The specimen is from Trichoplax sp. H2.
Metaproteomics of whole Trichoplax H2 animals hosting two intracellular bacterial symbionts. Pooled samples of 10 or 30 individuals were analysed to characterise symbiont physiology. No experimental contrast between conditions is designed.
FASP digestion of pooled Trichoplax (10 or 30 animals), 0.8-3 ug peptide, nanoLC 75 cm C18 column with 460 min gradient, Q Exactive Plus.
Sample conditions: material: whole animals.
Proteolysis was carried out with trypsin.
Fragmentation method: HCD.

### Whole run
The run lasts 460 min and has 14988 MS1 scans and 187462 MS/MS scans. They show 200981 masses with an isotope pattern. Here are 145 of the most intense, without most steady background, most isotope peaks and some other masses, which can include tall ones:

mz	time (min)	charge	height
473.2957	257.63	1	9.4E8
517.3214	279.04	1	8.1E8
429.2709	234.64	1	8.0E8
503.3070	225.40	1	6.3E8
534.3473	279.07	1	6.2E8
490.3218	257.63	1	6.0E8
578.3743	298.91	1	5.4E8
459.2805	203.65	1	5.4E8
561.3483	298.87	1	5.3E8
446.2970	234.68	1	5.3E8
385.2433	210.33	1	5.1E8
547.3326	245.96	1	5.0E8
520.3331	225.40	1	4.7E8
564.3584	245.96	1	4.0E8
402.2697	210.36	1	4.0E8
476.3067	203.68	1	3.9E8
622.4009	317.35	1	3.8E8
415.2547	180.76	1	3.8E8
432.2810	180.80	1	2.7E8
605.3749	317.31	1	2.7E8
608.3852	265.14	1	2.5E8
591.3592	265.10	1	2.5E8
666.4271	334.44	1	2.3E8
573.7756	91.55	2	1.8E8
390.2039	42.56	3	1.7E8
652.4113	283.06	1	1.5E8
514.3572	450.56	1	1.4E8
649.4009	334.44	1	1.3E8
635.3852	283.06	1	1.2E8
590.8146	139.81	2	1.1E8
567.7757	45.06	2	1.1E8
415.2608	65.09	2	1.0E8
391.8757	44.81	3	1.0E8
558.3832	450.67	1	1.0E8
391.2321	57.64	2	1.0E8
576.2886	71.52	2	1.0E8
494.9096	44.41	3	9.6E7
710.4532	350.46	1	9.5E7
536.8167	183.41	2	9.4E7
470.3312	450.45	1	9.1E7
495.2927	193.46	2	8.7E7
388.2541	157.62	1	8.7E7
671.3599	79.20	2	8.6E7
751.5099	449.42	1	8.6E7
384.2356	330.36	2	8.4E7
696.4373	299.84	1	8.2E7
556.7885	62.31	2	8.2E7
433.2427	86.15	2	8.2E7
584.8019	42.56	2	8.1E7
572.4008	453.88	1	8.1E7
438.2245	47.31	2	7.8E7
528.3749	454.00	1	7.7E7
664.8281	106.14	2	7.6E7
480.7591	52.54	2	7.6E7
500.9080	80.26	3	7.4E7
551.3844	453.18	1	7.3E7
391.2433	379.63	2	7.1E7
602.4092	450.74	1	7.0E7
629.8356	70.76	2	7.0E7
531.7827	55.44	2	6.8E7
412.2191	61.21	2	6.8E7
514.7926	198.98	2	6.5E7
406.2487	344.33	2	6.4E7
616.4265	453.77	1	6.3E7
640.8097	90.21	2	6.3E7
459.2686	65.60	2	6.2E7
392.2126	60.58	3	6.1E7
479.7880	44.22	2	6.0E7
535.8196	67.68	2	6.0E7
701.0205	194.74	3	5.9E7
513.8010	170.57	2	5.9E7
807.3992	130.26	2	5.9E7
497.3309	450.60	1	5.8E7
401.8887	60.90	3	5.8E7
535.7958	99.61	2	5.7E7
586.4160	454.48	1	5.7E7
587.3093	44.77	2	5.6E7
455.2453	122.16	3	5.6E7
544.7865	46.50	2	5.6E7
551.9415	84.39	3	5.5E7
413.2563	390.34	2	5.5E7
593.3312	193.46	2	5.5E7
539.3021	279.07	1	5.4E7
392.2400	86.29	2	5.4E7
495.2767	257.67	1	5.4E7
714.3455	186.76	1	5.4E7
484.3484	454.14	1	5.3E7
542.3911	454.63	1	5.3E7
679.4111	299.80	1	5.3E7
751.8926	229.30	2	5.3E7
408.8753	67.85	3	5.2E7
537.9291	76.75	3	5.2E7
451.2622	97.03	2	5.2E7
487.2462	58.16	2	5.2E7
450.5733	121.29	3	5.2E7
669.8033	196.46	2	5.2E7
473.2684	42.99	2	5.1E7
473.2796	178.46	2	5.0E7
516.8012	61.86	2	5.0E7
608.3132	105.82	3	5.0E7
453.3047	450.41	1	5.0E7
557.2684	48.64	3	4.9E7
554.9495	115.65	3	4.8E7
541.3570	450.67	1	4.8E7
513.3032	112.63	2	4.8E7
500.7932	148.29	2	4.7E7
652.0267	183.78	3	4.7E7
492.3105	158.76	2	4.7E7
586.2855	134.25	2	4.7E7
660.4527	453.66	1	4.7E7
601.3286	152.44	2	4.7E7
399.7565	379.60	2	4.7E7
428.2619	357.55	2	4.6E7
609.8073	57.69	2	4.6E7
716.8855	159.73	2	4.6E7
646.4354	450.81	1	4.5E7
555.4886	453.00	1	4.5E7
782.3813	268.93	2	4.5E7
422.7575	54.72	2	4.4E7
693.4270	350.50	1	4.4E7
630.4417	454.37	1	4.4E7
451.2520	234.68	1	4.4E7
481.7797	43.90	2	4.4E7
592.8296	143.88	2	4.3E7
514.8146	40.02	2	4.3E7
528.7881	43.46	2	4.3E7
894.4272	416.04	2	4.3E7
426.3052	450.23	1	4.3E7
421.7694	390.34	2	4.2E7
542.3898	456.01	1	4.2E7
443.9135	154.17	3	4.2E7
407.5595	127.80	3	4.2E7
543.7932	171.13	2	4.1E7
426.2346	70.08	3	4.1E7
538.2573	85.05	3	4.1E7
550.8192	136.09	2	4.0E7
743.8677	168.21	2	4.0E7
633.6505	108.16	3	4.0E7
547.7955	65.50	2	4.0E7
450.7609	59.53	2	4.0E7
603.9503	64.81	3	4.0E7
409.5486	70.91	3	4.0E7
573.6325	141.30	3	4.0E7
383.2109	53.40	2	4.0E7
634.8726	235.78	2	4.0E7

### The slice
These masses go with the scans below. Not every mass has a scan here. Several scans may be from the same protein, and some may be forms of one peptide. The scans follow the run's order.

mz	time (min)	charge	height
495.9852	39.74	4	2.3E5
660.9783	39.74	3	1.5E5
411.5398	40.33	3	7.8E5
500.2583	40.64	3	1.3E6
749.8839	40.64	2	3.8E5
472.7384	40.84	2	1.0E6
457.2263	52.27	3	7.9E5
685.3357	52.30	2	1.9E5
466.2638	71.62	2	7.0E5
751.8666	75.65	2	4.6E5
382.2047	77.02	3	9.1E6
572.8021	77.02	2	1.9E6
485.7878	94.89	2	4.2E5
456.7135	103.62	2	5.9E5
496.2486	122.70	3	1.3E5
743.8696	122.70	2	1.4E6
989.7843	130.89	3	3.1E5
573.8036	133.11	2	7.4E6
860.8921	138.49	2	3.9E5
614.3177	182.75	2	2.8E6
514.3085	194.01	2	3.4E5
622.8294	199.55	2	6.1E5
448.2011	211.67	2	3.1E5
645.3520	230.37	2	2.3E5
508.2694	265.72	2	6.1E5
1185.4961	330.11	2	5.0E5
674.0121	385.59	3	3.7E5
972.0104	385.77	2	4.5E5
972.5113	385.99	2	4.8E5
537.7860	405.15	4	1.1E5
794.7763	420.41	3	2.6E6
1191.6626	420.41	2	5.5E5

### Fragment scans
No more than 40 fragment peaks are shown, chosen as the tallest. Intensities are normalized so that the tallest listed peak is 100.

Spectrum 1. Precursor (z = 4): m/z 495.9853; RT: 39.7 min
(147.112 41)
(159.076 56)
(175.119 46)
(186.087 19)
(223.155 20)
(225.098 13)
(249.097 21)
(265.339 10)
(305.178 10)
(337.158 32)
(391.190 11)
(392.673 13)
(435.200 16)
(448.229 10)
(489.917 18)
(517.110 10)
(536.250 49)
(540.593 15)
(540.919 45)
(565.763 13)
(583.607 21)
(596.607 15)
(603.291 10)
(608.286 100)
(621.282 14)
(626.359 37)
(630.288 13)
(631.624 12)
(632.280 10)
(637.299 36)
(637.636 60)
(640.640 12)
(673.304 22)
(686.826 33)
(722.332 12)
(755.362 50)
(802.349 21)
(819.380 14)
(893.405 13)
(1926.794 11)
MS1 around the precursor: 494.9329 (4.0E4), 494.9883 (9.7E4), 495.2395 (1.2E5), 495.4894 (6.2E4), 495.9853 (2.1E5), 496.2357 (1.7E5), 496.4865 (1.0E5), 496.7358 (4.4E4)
Best match: ASGQQHIEAEKEHTMER - 99%
Protein: Coiled-coil domain-containing protein 170 (TRIADDRAFT_57212, B3RYT9, Trichoplax adhaerens)
Ion assignments: 159.076 b2, 175.119 y1, 186.087 internal GQ, 337.158 y5 2+, 392.673 y6-H2O 2+, 435.200 y3, 536.250 y4, 565.763 y9 2+, 608.286 y15 3+, 621.282 y10-H2O 2+, 630.288 y10 2+, 637.299 y16 3+, 637.636 y16 3+ isotope, 673.304 y5, 686.826 y11 2+, 755.362 y12 2+, 802.349 y6, 819.380 y13 2+

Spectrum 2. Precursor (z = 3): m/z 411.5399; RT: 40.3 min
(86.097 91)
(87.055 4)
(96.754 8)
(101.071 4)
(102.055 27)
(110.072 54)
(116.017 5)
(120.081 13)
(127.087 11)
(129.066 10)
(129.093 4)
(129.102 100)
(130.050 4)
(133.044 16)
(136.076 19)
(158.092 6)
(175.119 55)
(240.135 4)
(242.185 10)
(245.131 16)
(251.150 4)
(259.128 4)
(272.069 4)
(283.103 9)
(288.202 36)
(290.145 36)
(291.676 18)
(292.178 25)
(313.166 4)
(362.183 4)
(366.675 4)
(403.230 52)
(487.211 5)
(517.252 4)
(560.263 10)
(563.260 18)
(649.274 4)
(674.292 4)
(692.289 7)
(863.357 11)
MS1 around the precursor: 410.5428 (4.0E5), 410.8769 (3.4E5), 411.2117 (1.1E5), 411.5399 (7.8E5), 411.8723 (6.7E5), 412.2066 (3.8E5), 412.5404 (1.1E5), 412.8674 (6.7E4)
Best match: LKQGNEC(cam)LDR - 99%
Protein: Charged multivesicular body protein 6 (TRIADDRAFT_52939, B3RMV3, Trichoplax adhaerens)
Ion assignments: 86.097 Imm-L/I, 87.055 Imm-N, 101.071 Imm-Q, 102.055 Imm-E, 133.044 Imm-C(cam), 158.092 y1-NH3, 175.119 y1, 242.185 b2, 290.145 y2, 403.230 y3, 487.211 y8-H2O 2+, 560.263 y9 2+, 563.260 y4, 674.292 y5-H2O, 863.357 y7

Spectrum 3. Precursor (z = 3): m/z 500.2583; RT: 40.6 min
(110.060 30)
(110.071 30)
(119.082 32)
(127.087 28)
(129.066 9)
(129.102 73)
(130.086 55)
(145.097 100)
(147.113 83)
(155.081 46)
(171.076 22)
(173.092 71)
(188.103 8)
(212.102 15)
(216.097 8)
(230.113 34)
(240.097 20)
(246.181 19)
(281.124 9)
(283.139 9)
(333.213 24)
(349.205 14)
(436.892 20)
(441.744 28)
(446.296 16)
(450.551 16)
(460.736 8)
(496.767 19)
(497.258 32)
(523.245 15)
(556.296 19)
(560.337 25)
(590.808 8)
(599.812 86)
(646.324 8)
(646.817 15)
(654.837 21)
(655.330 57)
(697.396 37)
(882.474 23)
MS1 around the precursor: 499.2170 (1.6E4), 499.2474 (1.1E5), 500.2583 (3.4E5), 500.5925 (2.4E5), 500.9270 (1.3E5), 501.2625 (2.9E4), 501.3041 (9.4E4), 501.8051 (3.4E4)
Best match: ATQSTQGQHNLSVK - 99%
Protein: Prostaglandin E synthase 2 (TRIADDRAFT_63654, B3RP64, Trichoplax adhaerens)
Ion assignments: 110.071 Imm-H, 129.102 y1-H2O, 130.086 y1-NH3, 145.097 a2, 147.113 y1, 155.081 b2-H2O, 173.092 b2, 188.103 internal QS-CO, 212.102 internal TQ-H2O, 216.097 internal QS, 230.113 internal TQ, 246.181 y2, 283.139 b3-H2O, 333.213 y3, 349.205 y6 2+, 441.744 y8 2+, 446.296 y4, 496.767 y9-H2O 2+, 497.258 y9-NH3 2+, 556.296 y10 2+, 560.337 y5, 590.808 y11-H2O 2+, 599.812 y11 2+, 654.837 y12-H2O 2+, 655.330 y12-NH3 2+, 697.396 y6, 882.474 y8

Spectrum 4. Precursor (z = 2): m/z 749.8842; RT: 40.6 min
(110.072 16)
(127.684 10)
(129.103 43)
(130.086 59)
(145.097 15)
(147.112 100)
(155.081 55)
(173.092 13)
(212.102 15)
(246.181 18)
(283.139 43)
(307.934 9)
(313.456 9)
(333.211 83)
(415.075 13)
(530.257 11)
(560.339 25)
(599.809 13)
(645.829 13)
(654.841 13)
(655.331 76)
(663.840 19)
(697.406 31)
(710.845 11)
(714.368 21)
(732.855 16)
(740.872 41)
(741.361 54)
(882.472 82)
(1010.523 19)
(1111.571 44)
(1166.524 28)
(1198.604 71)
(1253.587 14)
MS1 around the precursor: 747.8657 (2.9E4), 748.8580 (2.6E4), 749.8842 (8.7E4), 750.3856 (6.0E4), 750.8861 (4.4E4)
The same neutral mass as scan 3, at another charge and at about the same time. The peaks in common include that scan's b2, y1, y2, y3, y5, y6, y8 and y11 2+.
Best match: ATQSTQGQHNLSVK - 99%
Protein: Prostaglandin E synthase 2 (TRIADDRAFT_63654, B3RP64, Trichoplax adhaerens)
Ion assignments: 110.072 Imm-H, 129.103 y1-H2O, 130.086 y1-NH3, 145.097 a2, 147.112 y1, 155.081 b2-H2O, 173.092 b2, 246.181 y2, 283.139 b3-H2O, 333.211 y3, 560.339 y5, 599.809 y11 2+, 654.841 y12-H2O 2+, 655.331 y12-NH3 2+, 663.840 y12 2+, 697.406 y6, 714.368 y13 2+, 740.872 parent-H2O 2+, 741.361 parent-NH3 2+, 882.472 y8, 1010.523 y9, 1111.571 y10, 1198.604 y11, 1253.587 b12

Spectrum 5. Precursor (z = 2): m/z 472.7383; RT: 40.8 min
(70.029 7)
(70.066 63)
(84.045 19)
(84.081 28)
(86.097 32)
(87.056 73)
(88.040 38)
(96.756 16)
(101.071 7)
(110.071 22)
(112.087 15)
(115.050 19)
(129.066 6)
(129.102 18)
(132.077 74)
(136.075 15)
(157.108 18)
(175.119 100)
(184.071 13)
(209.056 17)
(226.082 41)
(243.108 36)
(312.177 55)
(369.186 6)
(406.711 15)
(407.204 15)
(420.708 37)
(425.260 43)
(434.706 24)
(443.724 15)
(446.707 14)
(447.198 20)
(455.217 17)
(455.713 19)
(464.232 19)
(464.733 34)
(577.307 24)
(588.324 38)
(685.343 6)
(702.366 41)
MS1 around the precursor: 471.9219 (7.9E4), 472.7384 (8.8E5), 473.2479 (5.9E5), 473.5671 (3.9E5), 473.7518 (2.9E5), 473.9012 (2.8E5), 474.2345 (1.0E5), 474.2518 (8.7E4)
Best match: NQNYLHR - 99%
Protein: Phosphatase PP2A regulatory subunit A/Splicing factor 3B subunit 1-like HEAT repeat domain-containing protein (TRIADDRAFT_35913, B3RW79, Trichoplax adhaerens)
Ion assignments: 84.045 Imm-Q-NH3, 86.097 Imm-L/I, 87.056 a1, 101.071 Imm-Q, 110.071 Imm-H, 112.087 Imm-R-NH3, 136.075 Imm-Y, 157.108 y1-H2O, 175.119 y1, 226.082 b2-NH3, 243.108 b2, 312.177 y2, 407.204 y6-NH3 2+, 425.260 y3, 588.324 y4, 685.343 y5-NH3, 702.366 y5

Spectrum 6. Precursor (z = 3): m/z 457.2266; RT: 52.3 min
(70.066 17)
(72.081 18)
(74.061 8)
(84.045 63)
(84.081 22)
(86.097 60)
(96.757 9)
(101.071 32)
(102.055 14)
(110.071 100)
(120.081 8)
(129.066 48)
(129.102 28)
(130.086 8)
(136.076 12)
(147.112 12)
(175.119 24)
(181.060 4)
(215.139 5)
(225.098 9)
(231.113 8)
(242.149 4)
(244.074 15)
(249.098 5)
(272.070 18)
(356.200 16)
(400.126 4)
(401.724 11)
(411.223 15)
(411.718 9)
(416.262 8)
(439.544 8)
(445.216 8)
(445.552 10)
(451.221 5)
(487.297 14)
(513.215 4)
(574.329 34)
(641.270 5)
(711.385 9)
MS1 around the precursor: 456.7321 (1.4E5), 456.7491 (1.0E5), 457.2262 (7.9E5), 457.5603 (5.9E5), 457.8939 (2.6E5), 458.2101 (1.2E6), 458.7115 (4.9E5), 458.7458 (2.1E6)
Best match: QC(cam)ELQHSALQR - 99%
Protein: Coiled-coil domain-containing protein 170 (TRIADDRAFT_57212, B3RYT9, Trichoplax adhaerens)
Ion assignments: 84.045 Imm-E-H2O, 86.097 Imm-L/I, 101.071 a1, 102.055 Imm-E, 110.071 Imm-H, 175.119 y1, 225.098 internal HS, 242.149 internal LQ, 272.070 b2-NH3, 356.200 y6 2+, 400.126 b3-H2O, 411.223 y7-H2O 2+, 411.718 y7-NH3 2+, 416.262 y3, 451.221 parent-H2O 3+, 487.297 y4, 513.215 b4-H2O, 574.329 y5, 641.270 b5-H2O, 711.385 y6

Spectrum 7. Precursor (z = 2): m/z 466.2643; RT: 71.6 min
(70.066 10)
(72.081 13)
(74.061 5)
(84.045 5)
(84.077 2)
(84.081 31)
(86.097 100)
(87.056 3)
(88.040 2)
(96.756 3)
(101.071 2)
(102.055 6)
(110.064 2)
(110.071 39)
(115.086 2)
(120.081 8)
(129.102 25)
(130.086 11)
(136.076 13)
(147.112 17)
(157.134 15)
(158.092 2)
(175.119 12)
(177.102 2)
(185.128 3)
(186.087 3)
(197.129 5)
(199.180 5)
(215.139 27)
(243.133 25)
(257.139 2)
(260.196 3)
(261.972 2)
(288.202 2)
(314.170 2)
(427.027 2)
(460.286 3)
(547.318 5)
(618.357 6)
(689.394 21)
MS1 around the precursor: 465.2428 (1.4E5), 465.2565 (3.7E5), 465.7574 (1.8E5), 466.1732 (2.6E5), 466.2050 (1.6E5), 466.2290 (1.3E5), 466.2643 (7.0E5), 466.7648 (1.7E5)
Best match: LEAASTALR - 99%
Protein: Coiled-coil domain-containing protein 170 (TRIADDRAFT_57212, B3RYT9, Trichoplax adhaerens)
Ion assignments: 74.061 Imm-T, 84.045 Imm-E-H2O, 86.097 Imm-L/I, 102.055 Imm-E, 157.134 internal AL-CO, 158.092 y1-NH3, 175.119 y1, 185.128 internal AL, 215.139 a2, 243.133 b2, 288.202 y2, 314.170 b3, 460.286 y4, 547.318 y5, 618.357 y6, 689.394 y7

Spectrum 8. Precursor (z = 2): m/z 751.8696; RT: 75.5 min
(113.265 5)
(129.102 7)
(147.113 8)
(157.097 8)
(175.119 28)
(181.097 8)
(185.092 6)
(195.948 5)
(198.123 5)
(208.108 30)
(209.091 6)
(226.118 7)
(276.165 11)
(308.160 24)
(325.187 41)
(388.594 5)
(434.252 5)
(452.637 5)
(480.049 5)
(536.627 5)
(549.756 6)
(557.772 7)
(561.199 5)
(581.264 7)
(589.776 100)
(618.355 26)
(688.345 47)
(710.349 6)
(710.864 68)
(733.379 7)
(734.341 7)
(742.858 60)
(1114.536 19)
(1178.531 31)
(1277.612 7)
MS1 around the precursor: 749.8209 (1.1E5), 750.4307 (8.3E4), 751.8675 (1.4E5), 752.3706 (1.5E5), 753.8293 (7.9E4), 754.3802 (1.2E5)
Best match: QPVPSNM(ox)DQTLTR - 99%
Protein: Uncharacterized protein (TRIADDRAFT_60231, B3S7N2, Trichoplax adhaerens)
Ion assignments: 157.097 internal PS-CO, 175.119 y1, 185.092 internal PS, 198.123 a2, 208.108 b2-H2O, 209.091 b2-NH3, 226.118 b2, 276.165 y2, 308.160 b3-NH3, 325.187 b3, 557.772 y10-CH4SO 2+, 561.199 internal PSNM(ox)D, 581.264 y10-NH3 2+, 589.776 y10 2+, 618.355 y5, 733.379 y6, 742.858 parent-H2O 2+, 1277.612 y11

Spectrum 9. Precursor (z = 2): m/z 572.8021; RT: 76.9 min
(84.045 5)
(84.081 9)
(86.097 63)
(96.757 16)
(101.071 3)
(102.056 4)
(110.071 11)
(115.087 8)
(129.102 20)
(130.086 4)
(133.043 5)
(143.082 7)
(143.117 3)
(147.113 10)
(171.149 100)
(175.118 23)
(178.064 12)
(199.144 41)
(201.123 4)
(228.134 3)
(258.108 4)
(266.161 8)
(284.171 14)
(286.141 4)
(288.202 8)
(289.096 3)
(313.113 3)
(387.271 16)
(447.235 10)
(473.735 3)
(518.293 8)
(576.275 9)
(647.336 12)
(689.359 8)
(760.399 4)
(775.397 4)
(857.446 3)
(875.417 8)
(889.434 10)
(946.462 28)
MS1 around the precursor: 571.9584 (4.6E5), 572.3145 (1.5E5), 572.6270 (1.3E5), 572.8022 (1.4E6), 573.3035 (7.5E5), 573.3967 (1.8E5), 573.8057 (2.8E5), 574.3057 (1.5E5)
Best match: VVADALEYHK - 99%
Protein: Uncharacterized protein (TRIADDRAFT_60231, B3S7N2, Trichoplax adhaerens)
Ion assignments: 84.045 Imm-E-H2O, 84.081 Imm-K-NH3, 86.097 Imm-L/I, 102.056 Imm-E, 110.071 Imm-H, 129.102 y1-H2O, 130.086 y1-NH3, 147.113 y1, 171.149 a2, 199.144 b2, 258.108 internal ADA, 266.161 y2-H2O, 284.171 y2, 286.141 internal VAD, 447.235 y3, 473.735 y8 2+, 576.275 y4, 689.359 y5, 760.399 y6, 875.417 y7, 946.462 y8

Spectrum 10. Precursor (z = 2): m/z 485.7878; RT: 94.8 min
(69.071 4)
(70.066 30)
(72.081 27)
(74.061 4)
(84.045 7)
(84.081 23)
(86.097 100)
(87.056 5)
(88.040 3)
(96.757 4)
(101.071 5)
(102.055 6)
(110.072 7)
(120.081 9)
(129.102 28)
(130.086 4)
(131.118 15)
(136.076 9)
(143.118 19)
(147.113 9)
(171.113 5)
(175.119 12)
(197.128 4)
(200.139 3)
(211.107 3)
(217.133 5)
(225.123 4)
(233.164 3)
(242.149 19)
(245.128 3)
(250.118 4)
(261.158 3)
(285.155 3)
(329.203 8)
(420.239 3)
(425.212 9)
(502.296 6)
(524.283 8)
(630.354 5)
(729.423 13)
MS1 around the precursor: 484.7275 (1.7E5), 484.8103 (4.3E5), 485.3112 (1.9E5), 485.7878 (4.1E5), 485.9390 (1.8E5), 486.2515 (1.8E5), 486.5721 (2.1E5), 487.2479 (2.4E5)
Best match: IQVQVVER - 99%
Protein: Charged multivesicular body protein 6 (TRIADDRAFT_52939, B3RMV3, Trichoplax adhaerens)
Ion assignments: 72.081 Imm-V, 84.045 Imm-E-H2O, 86.097 Imm-L/I, 101.071 Imm-Q, 102.055 Imm-E, 175.119 y1, 225.123 b2-NH3, 242.149 b2, 420.239 y7-H2O 2+, 502.296 y4, 630.354 y5, 729.423 y6

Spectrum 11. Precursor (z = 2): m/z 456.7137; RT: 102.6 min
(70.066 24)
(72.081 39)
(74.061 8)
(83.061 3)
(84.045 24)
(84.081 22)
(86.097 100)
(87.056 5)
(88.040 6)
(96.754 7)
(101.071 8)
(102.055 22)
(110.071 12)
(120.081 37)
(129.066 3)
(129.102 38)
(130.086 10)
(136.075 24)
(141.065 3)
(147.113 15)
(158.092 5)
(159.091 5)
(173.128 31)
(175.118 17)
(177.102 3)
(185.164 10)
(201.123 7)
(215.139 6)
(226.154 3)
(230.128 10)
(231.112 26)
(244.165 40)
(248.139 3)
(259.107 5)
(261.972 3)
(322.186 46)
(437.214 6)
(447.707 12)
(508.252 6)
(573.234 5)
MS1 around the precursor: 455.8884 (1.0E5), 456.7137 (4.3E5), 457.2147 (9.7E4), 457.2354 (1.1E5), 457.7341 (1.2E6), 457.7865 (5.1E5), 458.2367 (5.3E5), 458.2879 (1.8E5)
Best match: QFEADFR - 99%
Protein: Uncharacterized protein (TRIADDRAFT_60231, B3S7N2, Trichoplax adhaerens)
Ion assignments: 84.045 Imm-E-H2O, 88.040 Imm-D, 101.071 a1, 102.055 Imm-E, 120.081 Imm-F, 158.092 y1-NH3, 175.118 y1, 248.139 a2, 259.107 b2-NH3, 322.186 y2, 437.214 y3, 447.707 parent-H2O 2+, 508.252 y4, 573.234 b5-H2O

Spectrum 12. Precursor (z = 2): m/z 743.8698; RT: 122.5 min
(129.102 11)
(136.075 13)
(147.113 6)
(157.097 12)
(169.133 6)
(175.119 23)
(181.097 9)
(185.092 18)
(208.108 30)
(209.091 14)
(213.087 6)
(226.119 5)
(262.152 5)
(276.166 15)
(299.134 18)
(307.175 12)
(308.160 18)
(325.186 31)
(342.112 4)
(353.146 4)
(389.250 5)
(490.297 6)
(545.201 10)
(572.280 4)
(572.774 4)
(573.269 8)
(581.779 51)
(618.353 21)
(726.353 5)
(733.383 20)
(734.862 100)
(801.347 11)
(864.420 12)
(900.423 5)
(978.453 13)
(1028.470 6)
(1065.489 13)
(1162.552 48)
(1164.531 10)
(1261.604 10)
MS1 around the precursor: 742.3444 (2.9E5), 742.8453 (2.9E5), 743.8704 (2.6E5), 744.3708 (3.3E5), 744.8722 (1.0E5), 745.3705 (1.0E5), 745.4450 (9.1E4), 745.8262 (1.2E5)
Compared with scan 8, the neutral mass is about 16.00 Da lighter. Shared peaks include scan 8's b2, b3, y1, y2, y5 and y6. Moved by the same mass, divided by the ion's charge: that scan's y10 2+ to 581.779, y11 to 1261.604.
Best match: QPVPSNMDQTLTR - 99%
Protein: Uncharacterized protein (TRIADDRAFT_60231, B3S7N2, Trichoplax adhaerens)
Ion assignments: 157.097 internal PS-CO, 175.119 y1, 185.092 internal PS, 208.108 b2-H2O, 209.091 b2-NH3, 226.119 b2, 276.166 y2, 299.134 internal PSN, 307.175 b3-H2O, 308.160 b3-NH3, 325.186 b3, 389.250 y3, 490.297 y4, 545.201 internal PSNMD, 572.774 y10-H2O 2+, 573.269 y10-NH3 2+, 581.779 y10 2+, 618.353 y5, 733.383 y6, 734.862 parent-H2O 2+, 864.420 y7, 978.453 y8, 1065.489 y9, 1162.552 y10, 1261.604 y11

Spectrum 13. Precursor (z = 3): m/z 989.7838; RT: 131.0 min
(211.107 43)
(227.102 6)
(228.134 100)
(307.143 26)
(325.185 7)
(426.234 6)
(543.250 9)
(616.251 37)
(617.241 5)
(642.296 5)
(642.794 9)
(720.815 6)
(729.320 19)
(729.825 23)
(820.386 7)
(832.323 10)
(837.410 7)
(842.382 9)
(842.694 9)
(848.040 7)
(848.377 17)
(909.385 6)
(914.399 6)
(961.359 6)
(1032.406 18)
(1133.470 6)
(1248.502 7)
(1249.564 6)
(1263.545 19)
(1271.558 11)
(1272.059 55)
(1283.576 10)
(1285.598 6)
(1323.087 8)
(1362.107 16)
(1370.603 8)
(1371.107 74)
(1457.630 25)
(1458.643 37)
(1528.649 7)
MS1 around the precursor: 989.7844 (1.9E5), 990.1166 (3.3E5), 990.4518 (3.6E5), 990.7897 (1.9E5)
Best match: VQPTPENANLSSSNAPINTAETDGHDC(cam)K - 90%
Protein: ubiquitinyl hydrolase 1 (TRIADDRAFT_55609, B3RVD0, Trichoplax adhaerens)
Ion assignments: 211.107 b2-NH3, 227.102 internal PE, 228.134 b2, 307.143 y2, 325.185 b3, 426.234 b4, 616.251 y5, 720.815 y13-NH3 2+, 729.320 y13 2+, 729.825 y13 2+ isotope, 820.386 b8-NH3, 832.323 y7, 837.410 b8, 961.359 y8, 1032.406 y9, 1271.558 y24 2+, 1362.107 y26-NH3 2+, 1370.603 y26 2+, 1457.630 y13, 1458.643 y13 isotope

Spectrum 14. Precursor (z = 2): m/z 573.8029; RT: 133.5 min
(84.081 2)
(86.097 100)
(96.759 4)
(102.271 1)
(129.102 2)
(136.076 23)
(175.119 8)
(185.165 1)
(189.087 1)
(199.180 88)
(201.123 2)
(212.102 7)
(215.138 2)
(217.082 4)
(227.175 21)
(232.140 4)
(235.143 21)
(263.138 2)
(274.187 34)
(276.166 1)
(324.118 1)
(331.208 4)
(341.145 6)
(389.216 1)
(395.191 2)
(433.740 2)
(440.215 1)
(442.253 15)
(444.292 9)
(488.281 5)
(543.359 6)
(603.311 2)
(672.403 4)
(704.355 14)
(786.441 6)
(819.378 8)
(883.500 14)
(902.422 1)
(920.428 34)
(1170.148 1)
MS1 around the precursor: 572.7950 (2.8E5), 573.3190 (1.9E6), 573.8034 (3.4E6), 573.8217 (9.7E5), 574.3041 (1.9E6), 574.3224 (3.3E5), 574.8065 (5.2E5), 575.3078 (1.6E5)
Best match: LITDTDVDVR - 99%
Protein: Phosphatase PP2A regulatory subunit A/Splicing factor 3B subunit 1-like HEAT repeat domain-containing protein (TRIADDRAFT_35913, B3RW79, Trichoplax adhaerens)
Ion assignments: 86.097 Imm-L/I, 175.119 y1, 189.087 internal TD-CO, 199.180 a2, 215.138 internal IT, 217.082 internal TD, 227.175 b2, 274.187 y2, 389.216 y3, 488.281 y4, 603.311 y5, 704.355 y6, 819.378 y7, 902.422 y8-H2O, 920.428 y8
Further peaks fit a co-eluting peptide: VYPNEVIVGR, charge 2, m/z 573.32; its peaks: 232.140 y2, 263.138 b2, 331.208 y3, 444.292 y4, 543.359 y5, 672.403 y6, 786.441 y7, 883.500 y8

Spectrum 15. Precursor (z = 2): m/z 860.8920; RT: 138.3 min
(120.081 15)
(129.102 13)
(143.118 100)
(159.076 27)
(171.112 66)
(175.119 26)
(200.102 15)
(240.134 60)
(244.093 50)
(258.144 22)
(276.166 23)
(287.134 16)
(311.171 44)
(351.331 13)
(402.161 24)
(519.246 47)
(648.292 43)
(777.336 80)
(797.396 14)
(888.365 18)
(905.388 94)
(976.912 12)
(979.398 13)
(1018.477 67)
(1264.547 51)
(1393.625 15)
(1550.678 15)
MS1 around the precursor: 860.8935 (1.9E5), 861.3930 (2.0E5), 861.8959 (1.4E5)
Best match: AVSAQDMLQEENETR - 99%
Protein: AP complex subunit sigma (TRIADDRAFT_60212, B3S7L8, Trichoplax adhaerens)
Ion assignments: 143.118 a2, 159.076 internal SA, 171.112 b2, 175.119 y1, 200.102 internal AQ, 240.134 b3-H2O, 244.093 internal QD, 258.144 b3, 276.166 y2, 287.134 internal SAQ, 311.171 b4-H2O, 402.161 internal SAQD, 519.246 y4, 648.292 y5, 777.336 y6, 888.365 y7-NH3, 905.388 y7, 1018.477 y8, 1264.547 y10, 1550.678 y13

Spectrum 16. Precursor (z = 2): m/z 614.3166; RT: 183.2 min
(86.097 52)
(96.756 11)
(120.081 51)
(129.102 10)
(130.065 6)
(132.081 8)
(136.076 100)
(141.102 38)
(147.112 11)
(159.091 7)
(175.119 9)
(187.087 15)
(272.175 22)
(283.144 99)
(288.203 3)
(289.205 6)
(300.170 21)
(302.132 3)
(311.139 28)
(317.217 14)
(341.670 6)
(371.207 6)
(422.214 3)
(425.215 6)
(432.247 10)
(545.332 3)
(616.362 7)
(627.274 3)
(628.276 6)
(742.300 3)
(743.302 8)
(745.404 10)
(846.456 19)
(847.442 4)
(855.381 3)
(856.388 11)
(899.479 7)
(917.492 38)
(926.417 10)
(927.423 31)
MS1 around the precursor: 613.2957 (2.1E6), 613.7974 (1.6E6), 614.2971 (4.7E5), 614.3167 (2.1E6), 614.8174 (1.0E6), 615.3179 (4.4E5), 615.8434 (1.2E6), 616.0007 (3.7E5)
Best match: YFATEAIDGIK - 99%
Protein: Phosphatase PP2A regulatory subunit A/Splicing factor 3B subunit 1-like HEAT repeat domain-containing protein (TRIADDRAFT_35913, B3RW79, Trichoplax adhaerens)
Ion assignments: 86.097 Imm-L/I, 120.081 Imm-F, 129.102 y1-H2O, 136.076 Imm-Y, 147.112 y1, 283.144 a2, 300.170 y6-NH3 2+, 302.132 internal ATE, 311.139 b2, 317.217 y3, 432.247 y4, 545.332 y5, 616.362 y6, 745.404 y7, 846.456 y8, 899.479 y9-H2O, 917.492 y9
Further peaks fit a co-eluting peptide: LWAIDSDSYR, charge 2, m/z 613.30; its peaks: 175.119 y1, 371.207 b3, 425.215 y3, 627.274 y5, 742.300 y6, 855.381 y7, 926.417 y8

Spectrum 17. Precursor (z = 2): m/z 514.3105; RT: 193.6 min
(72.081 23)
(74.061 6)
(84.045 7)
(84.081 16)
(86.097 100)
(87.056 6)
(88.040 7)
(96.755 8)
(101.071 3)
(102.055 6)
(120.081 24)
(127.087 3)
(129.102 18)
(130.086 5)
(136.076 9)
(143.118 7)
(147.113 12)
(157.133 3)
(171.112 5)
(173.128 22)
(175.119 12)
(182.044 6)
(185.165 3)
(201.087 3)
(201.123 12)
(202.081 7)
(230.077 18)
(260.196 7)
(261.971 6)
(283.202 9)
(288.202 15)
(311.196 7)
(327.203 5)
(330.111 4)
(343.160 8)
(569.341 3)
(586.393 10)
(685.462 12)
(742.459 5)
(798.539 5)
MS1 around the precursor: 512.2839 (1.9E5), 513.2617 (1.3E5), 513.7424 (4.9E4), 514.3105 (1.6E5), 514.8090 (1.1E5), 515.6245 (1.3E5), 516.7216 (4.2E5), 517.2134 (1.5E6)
Best match: NDIVGGLVLK - 99%
Protein: PH domain-containing protein (TRIADDRAFT_58681, B3S3D7, Trichoplax adhaerens)
Ion assignments: 72.081 Imm-V, 84.081 Imm-K-NH3, 86.097 Imm-L/I, 87.056 a1, 88.040 Imm-D, 129.102 y1-H2O, 130.086 y1-NH3, 143.118 internal GL-CO, 147.113 y1, 171.112 internal GL, 202.081 a2, 230.077 b2, 260.196 y2, 327.203 internal IVGG, 343.160 b3, 586.393 y6, 685.462 y7, 798.539 y8

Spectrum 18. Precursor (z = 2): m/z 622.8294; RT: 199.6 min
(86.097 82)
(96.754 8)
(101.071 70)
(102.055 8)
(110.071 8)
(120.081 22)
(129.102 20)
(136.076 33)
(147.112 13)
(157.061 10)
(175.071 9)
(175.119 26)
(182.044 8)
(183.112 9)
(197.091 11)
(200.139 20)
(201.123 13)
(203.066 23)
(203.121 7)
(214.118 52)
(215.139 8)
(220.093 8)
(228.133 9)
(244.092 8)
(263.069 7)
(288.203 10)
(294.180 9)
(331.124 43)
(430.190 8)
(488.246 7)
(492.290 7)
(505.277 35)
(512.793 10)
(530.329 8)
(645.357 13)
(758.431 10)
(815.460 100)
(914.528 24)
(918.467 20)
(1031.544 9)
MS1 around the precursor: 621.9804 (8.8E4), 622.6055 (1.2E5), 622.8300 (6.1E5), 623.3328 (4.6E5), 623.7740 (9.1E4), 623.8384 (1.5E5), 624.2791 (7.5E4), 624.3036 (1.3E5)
Best match: SDQVGLDEIIR - 99%
Protein: Prostaglandin E synthase 2 (TRIADDRAFT_63654, B3RP64, Trichoplax adhaerens)
Ion assignments: 86.097 Imm-L/I, 101.071 Imm-Q, 102.055 Imm-E, 175.071 a2, 175.119 y1, 200.139 internal QV-CO, 203.066 b2, 228.133 internal QV, 244.092 internal DQ, 288.203 y2, 331.124 b3, 430.190 b4, 512.793 y9-H2O 2+, 530.329 y4, 645.357 y5, 815.460 y7, 914.528 y8

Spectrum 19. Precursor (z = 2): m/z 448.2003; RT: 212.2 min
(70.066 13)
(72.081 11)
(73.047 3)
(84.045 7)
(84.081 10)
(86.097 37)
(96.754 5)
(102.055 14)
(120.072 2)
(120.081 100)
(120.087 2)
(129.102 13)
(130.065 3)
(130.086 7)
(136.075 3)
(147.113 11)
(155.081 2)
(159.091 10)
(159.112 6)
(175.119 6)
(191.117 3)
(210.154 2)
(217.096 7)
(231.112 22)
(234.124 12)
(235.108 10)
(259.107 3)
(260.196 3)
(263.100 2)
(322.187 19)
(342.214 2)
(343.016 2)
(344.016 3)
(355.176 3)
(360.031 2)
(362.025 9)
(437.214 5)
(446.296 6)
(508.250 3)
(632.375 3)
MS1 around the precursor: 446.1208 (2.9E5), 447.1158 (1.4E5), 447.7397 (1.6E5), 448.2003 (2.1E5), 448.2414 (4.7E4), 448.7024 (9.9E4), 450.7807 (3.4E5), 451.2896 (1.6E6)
Compared with scan 11, this peptide measures about 17.03 Da lighter. The peaks in common include that scan's y1, y2, y3 and y4.
Best match: (pyro)-QFEADFR - 98%
Protein: Uncharacterized protein (TRIADDRAFT_60231, B3S7N2, Trichoplax adhaerens)
Ion assignments: 84.045 a1, 102.055 Imm-E, 120.081 Imm-F, 175.119 y1, 231.112 a2, 235.108 internal DF-CO, 259.107 b2, 263.100 internal DF, 322.187 y2, 437.214 y3, 508.250 y4

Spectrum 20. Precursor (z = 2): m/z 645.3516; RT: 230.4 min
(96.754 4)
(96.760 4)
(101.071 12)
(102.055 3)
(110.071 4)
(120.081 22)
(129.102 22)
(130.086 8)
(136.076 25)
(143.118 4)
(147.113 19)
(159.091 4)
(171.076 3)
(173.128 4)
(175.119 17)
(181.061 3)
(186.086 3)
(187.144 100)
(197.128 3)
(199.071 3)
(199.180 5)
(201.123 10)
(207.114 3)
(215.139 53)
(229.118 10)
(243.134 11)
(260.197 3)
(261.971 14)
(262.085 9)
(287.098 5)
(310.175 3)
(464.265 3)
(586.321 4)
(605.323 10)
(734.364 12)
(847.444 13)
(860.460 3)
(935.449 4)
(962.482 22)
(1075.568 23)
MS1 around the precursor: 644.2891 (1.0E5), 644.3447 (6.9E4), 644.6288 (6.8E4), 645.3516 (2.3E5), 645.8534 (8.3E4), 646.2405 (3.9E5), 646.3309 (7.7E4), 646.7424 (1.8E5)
Best match: TILDLETTIDR - 99%
Protein: Coiled-coil domain-containing protein 170 (TRIADDRAFT_57212, B3RYT9, Trichoplax adhaerens)
Ion assignments: 102.055 Imm-E, 175.119 y1, 187.144 a2, 197.128 b2-H2O, 201.123 internal LD-CO, 215.139 b2, 229.118 internal LD, 243.134 internal LE, 586.321 y10-NH3 2+, 605.323 y5, 734.364 y6, 847.444 y7, 962.482 y8, 1075.568 y9

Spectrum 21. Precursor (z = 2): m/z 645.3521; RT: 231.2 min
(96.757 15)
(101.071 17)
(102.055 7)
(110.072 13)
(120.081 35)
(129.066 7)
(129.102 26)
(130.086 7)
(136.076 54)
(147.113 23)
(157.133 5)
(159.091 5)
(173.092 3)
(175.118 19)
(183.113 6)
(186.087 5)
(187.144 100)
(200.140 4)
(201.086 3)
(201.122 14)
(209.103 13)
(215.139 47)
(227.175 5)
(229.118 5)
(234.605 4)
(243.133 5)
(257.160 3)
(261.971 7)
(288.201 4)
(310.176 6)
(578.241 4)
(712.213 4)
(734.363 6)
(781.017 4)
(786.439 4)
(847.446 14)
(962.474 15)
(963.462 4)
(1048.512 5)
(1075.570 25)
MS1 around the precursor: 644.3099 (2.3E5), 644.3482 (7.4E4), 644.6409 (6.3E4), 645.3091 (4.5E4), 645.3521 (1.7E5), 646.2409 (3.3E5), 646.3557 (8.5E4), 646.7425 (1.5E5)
Same precursor as scan 20. Recurring here: scan 20's b2, y1, y6, y7, y8 and y9.
Best match: TILDLETTIDR - 99%
Protein: Coiled-coil domain-containing protein 170 (TRIADDRAFT_57212, B3RYT9, Trichoplax adhaerens)
Ion assignments: 102.055 Imm-E, 175.118 y1, 187.144 a2, 201.122 internal LD-CO, 215.139 b2, 227.175 internal IL, 229.118 internal LD, 243.133 internal LE, 734.363 y6, 786.439 b7, 847.446 y7, 962.474 y8, 1075.570 y9

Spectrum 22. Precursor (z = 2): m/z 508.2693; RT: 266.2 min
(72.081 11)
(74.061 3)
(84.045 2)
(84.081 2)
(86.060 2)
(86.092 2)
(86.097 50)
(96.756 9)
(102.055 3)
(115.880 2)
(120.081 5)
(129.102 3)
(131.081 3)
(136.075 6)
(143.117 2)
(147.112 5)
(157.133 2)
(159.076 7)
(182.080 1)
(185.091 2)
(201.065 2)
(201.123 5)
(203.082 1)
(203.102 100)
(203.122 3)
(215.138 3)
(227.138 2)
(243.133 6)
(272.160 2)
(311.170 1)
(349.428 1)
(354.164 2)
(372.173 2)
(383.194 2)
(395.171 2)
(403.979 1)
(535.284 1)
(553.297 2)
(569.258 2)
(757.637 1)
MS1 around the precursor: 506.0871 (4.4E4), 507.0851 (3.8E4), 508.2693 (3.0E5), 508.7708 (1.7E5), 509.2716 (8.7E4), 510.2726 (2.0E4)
Best match: unidentified

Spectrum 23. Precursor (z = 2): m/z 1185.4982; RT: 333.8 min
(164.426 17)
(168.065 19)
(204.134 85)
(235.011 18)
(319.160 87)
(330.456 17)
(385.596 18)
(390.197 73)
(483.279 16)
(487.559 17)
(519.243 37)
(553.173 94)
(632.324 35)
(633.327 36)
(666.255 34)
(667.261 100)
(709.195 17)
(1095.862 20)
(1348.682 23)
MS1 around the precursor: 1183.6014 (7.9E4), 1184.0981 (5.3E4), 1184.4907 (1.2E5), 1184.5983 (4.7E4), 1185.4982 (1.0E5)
Best match: ASM(ox)VLC(cam)NSRC(cam)HQSM(ox)PC(cam)TNKG - 35%
Protein: Uncharacterized protein (TRIADDRAFT_62538, B3SE34, Trichoplax adhaerens), if the peptide is right
Ion assignments: 204.134 y2

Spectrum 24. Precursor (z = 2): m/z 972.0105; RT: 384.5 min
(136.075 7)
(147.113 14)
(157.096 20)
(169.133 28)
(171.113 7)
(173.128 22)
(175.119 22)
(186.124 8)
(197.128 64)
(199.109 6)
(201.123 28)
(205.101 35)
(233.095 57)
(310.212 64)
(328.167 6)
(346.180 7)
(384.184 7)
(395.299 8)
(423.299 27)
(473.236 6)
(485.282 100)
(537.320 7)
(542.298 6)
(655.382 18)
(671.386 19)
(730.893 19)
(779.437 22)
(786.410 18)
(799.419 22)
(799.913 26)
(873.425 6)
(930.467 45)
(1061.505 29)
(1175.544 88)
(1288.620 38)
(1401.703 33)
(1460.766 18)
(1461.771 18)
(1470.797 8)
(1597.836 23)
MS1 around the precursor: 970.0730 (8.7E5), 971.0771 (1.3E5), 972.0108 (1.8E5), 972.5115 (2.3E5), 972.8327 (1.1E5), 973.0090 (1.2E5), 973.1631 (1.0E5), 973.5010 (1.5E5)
Best match: TMLPVLINMGSDSVPNVR - 99%
Protein: Phosphatase PP2A regulatory subunit A/Splicing factor 3B subunit 1-like HEAT repeat domain-containing protein (TRIADDRAFT_35913, B3RW79, Trichoplax adhaerens)
Ion assignments: 169.133 internal PV-CO, 175.119 y1, 197.128 internal PV, 205.101 a2, 233.095 b2, 310.212 internal LPV, 328.167 b3-H2O, 346.180 b3, 423.299 internal LPVL, 485.282 y4, 542.298 b5, 655.382 b6, 671.386 y6, 786.410 y7, 799.419 y15 2+, 930.467 y9, 1061.505 y10, 1175.544 y11, 1288.620 y12, 1401.703 y13, 1597.836 y15

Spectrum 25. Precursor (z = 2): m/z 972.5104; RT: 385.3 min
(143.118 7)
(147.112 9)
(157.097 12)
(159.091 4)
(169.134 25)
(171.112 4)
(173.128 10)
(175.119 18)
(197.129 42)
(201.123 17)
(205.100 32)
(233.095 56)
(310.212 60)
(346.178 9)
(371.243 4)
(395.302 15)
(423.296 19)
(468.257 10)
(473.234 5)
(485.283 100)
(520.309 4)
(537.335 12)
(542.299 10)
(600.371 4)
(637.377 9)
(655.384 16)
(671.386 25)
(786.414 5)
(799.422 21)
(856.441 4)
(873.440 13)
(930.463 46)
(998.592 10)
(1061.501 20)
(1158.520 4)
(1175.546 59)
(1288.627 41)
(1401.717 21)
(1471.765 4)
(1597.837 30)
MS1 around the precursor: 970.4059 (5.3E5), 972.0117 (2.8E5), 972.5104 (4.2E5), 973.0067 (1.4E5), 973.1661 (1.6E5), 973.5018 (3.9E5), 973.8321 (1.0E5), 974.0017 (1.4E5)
Best match: TMLPVLINMGSDSVPNVR with an M+1 precursor - 99%
Protein: Phosphatase PP2A regulatory subunit A/Splicing factor 3B subunit 1-like HEAT repeat domain-containing protein (TRIADDRAFT_35913, B3RW79, Trichoplax adhaerens)
Ion assignments: 169.134 internal PV-CO, 175.119 y1, 197.129 internal PV, 205.100 a2, 233.095 b2, 310.212 internal LPV, 346.178 b3, 423.296 internal LPVL, 468.257 y4-NH3, 485.283 y4, 537.335 internal PVLIN, 542.299 b5, 637.377 b6-H2O, 655.384 b6, 671.386 y6, 786.414 y7, 799.422 y15 2+, 873.440 y8, 930.463 y9, 1061.501 y10, 1158.520 y11-NH3, 1175.546 y11, 1288.627 y12, 1401.717 y13, 1597.837 y15

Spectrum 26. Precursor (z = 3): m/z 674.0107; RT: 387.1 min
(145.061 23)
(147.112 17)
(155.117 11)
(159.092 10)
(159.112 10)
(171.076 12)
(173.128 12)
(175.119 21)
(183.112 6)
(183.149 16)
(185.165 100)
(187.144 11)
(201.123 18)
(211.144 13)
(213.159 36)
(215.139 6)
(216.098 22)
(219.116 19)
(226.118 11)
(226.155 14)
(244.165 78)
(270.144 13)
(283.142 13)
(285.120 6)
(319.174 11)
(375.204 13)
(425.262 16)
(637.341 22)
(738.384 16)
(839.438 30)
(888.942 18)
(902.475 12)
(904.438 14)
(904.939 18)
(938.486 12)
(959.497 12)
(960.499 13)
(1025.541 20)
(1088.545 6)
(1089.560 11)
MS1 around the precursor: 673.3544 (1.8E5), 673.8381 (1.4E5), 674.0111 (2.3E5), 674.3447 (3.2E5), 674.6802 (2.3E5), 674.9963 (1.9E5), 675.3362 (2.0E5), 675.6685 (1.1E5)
Best match: LVEEFGKEWAQNTLMPK - 90%
Protein: Phosphatase PP2A regulatory subunit A/Splicing factor 3B subunit 1-like HEAT repeat domain-containing protein (TRIADDRAFT_35913, B3RW79, Trichoplax adhaerens)
Ion assignments: 147.112 y1, 159.092 Imm-W, 185.165 a2, 187.144 internal TL-CO, 213.159 b2, 215.139 internal TL, 216.098 internal NT, 226.155 y2-H2O, 244.165 y2, 375.204 y3, 902.475 y8, 904.438 y15 2+, 904.939 y15 2+ isotope, 1088.545 y9

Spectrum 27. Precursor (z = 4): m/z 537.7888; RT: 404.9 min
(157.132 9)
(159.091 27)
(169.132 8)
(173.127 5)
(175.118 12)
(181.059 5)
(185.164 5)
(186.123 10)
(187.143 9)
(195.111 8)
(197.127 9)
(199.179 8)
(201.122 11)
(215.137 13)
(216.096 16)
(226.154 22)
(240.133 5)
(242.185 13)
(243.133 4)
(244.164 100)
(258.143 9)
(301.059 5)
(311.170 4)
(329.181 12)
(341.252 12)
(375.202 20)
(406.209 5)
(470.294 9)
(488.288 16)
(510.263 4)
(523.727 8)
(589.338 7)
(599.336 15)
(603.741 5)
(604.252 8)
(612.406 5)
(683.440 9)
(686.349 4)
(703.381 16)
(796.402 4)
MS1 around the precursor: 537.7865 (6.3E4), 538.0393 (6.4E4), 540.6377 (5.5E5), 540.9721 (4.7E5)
Best match: KLVEEFGKEWAQNTLMPK - 90%
Protein: Phosphatase PP2A regulatory subunit A/Splicing factor 3B subunit 1-like HEAT repeat domain-containing protein (TRIADDRAFT_35913, B3RW79, Trichoplax adhaerens)
Ion assignments: 159.091 Imm-W, 186.123 internal GK, 187.143 internal TL-CO, 197.127 internal TL-H2O, 215.137 internal TL, 216.096 internal NT, 226.154 y2-H2O, 240.133 internal KE-H2O, 242.185 b2, 244.164 y2, 258.143 internal KE, 311.170 internal NTL-H2O, 329.181 internal NTL, 341.252 b3, 375.202 y3, 470.294 b4, 488.288 y4, 589.338 y5, 599.336 b5, 686.349 y6-NH3, 703.381 y6

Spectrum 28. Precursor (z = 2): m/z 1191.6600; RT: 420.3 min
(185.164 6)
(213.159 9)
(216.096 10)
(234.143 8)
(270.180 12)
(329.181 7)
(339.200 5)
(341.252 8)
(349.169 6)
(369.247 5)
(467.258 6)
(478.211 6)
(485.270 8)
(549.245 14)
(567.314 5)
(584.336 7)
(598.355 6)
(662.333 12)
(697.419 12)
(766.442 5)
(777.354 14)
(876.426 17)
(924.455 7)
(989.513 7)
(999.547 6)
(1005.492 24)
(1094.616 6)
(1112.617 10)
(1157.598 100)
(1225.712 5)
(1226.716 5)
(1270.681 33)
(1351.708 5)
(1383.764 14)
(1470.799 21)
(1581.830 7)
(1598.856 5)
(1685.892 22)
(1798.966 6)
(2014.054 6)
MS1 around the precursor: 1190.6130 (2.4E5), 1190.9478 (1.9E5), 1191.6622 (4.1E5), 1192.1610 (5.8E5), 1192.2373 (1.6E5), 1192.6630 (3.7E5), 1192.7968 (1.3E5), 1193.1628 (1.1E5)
Best match: VIGVSQLSQSLLPAIVDLAEDSK - 99%
Protein: Phosphatase PP2A regulatory subunit A/Splicing factor 3B subunit 1-like HEAT repeat domain-containing protein (TRIADDRAFT_35913, B3RW79, Trichoplax adhaerens)
Ion assignments: 185.164 a2, 213.159 b2, 216.096 internal SQ, 234.143 y2, 270.180 b3, 329.181 internal SQL, 341.252 a4, 349.169 y3, 369.247 b4, 478.211 y4, 549.245 y5, 567.314 b6-NH3, 584.336 b6, 662.333 y6, 697.419 b7, 766.442 b8-H2O, 777.354 y7, 876.426 y8, 989.513 y9, 999.547 b10, 1094.616 b11-H2O, 1112.617 b11, 1157.598 y11, 1225.712 b12, 1226.716 b12 isotope, 1270.681 y12, 1383.764 y13, 1470.799 y14, 1581.830 y15-NH3, 1598.856 y15, 1685.892 y16, 1798.966 y17, 2014.054 y19

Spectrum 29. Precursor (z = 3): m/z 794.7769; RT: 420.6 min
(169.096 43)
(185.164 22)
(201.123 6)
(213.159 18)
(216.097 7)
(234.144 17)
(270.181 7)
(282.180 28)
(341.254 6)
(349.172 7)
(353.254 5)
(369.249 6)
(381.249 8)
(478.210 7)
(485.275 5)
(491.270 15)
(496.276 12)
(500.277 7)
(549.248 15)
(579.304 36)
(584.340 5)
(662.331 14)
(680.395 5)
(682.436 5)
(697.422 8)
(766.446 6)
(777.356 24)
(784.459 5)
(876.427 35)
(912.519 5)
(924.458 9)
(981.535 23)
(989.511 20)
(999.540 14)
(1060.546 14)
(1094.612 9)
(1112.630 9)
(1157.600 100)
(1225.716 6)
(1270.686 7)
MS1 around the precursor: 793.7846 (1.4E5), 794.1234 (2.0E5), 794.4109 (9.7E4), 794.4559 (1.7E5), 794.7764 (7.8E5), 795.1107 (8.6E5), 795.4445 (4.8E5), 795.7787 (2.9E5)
Same neutral mass as scan 28, in a different charge state and at about the same time. Recurring here: scan 28's y4, y5, y6, y7, y8, y9, y11 and y12.
Best match: VIGVSQLSQSLLPAIVDLAEDSK - 99%
Protein: Phosphatase PP2A regulatory subunit A/Splicing factor 3B subunit 1-like HEAT repeat domain-containing protein (TRIADDRAFT_35913, B3RW79, Trichoplax adhaerens)
Ion assignments: 169.096 internal PA, 185.164 a2, 201.123 internal LS, 213.159 b2, 216.097 internal SQ, 234.144 y2, 270.181 b3, 282.180 internal LPA, 341.254 a4, 349.172 y3, 369.249 b4, 381.249 internal PAIV, 478.210 y4, 496.276 internal PAIVD, 549.248 y5, 579.304 y11 2+, 584.340 b6, 662.331 y6, 680.395 b7-NH3, 697.422 b7, 766.446 b8-H2O, 777.356 y7, 784.459 b8, 876.427 y8, 912.519 b9, 981.535 b10-H2O, 989.511 y9, 999.540 b10, 1060.546 y10, 1094.612 b11-H2O, 1112.630 b11, 1157.600 y11, 1225.716 b12, 1270.686 y12

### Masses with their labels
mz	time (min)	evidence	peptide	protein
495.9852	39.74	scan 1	ASGQQHIEAEKEHTMER	Coiled-coil domain-containing protein 170 (B3RYT9)
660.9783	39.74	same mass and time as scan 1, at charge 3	ASGQQHIEAEKEHTMER	Coiled-coil domain-containing protein 170 (B3RYT9)
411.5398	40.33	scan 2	LKQGNEC(cam)LDR	Charged multivesicular body protein 6 (B3RMV3)
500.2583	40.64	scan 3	ATQSTQGQHNLSVK	Prostaglandin E synthase 2 (B3RP64)
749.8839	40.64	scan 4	ATQSTQGQHNLSVK	Prostaglandin E synthase 2 (B3RP64)
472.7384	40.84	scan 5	NQNYLHR	Phosphatase PP2A regulatory subunit A/Splicing factor 3B subunit 1-like HEAT repeat domain-containing protein (B3RW79)
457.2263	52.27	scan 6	QC(cam)ELQHSALQR	Coiled-coil domain-containing protein 170 (B3RYT9)
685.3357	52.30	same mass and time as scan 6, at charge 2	QC(cam)ELQHSALQR	Coiled-coil domain-containing protein 170 (B3RYT9)
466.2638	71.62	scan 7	LEAASTALR	Coiled-coil domain-containing protein 170 (B3RYT9)
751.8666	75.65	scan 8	QPVPSNM(ox)DQTLTR	Uncharacterized protein (B3S7N2)
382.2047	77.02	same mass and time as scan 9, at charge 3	VVADALEYHK	Uncharacterized protein (B3S7N2)
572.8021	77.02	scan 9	VVADALEYHK	Uncharacterized protein (B3S7N2)
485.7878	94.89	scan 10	IQVQVVER	Charged multivesicular body protein 6 (B3RMV3)
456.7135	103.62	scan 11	QFEADFR	Uncharacterized protein (B3S7N2)
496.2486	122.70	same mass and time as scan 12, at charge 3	QPVPSNMDQTLTR	Uncharacterized protein (B3S7N2)
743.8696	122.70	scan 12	QPVPSNMDQTLTR	Uncharacterized protein (B3S7N2)
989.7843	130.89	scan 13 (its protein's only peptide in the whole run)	VQPTPENANLSSSNAPINTAETDGHDC(cam)K	ubiquitinyl hydrolase 1 (B3RVD0) (rests on one peptide)
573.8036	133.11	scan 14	LITDTDVDVR	Phosphatase PP2A regulatory subunit A/Splicing factor 3B subunit 1-like HEAT repeat domain-containing protein (B3RW79)
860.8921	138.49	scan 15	AVSAQDMLQEENETR	AP complex subunit sigma (B3S7L8)
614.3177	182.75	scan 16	YFATEAIDGIK	Phosphatase PP2A regulatory subunit A/Splicing factor 3B subunit 1-like HEAT repeat domain-containing protein (B3RW79)
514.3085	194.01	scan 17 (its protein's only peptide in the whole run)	NDIVGGLVLK	PH domain-containing protein (B3S3D7) (rests on one peptide)
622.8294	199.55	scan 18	SDQVGLDEIIR	Prostaglandin E synthase 2 (B3RP64)
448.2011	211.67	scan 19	(pyro)-QFEADFR	Uncharacterized protein (B3S7N2)
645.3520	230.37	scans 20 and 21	TILDLETTIDR	Coiled-coil domain-containing protein 170 (B3RYT9)
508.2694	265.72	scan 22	not assigned	-
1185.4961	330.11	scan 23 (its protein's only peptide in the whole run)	ASM(ox)VLC(cam)NSRC(cam)HQSM(ox)PC(cam)TNKG (only a guess)	Uncharacterized protein (B3SE34), if the peptide is right (rests on one peptide)
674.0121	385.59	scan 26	LVEEFGKEWAQNTLMPK	Phosphatase PP2A regulatory subunit A/Splicing factor 3B subunit 1-like HEAT repeat domain-containing protein (B3RW79)
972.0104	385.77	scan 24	TMLPVLINMGSDSVPNVR	Phosphatase PP2A regulatory subunit A/Splicing factor 3B subunit 1-like HEAT repeat domain-containing protein (B3RW79)
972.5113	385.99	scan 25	TMLPVLINMGSDSVPNVR with an M+1 precursor	Phosphatase PP2A regulatory subunit A/Splicing factor 3B subunit 1-like HEAT repeat domain-containing protein (B3RW79)
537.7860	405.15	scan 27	KLVEEFGKEWAQNTLMPK	Phosphatase PP2A regulatory subunit A/Splicing factor 3B subunit 1-like HEAT repeat domain-containing protein (B3RW79)
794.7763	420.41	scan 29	VIGVSQLSQSLLPAIVDLAEDSK	Phosphatase PP2A regulatory subunit A/Splicing factor 3B subunit 1-like HEAT repeat domain-containing protein (B3RW79)
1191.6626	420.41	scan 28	VIGVSQLSQSLLPAIVDLAEDSK	Phosphatase PP2A regulatory subunit A/Splicing factor 3B subunit 1-like HEAT repeat domain-containing protein (B3RW79)

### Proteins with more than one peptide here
- Scans 1, 6, 7, 20 and 21: 4 peptides of Coiled-coil domain-containing protein 170 (TRIADDRAFT_57212, B3RYT9, Trichoplax adhaerens). These scans cover residues 389-397, 486-496, 620-636 and 681-691 of its 816 residues.
- Scans 2 and 10: 2 peptides of Charged multivesicular body protein 6 (TRIADDRAFT_52939, B3RMV3, Trichoplax adhaerens). These scans cover residues 100-117 of its 212 residues.
- Scans 3, 4 and 18: 2 peptides of Prostaglandin E synthase 2 (TRIADDRAFT_63654, B3RP64, Trichoplax adhaerens). These scans cover residues 99-112 and 184-194 of its 381 residues.
- Scans 5, 14, 16, 24, 25, 26, 27, 28 and 29: 7 peptides of Phosphatase PP2A regulatory subunit A/Splicing factor 3B subunit 1-like HEAT repeat domain-containing protein (TRIADDRAFT_35913, B3RW79, Trichoplax adhaerens). These scans cover residues 394-416, 468-485, 492-498, 520-537 and 567-587 of its 594 residues.
- Scans 8, 9, 11, 12 and 19: 3 peptides of Uncharacterized protein (TRIADDRAFT_60231, B3S7N2, Trichoplax adhaerens). These scans cover residues 58-87 of its 139 residues.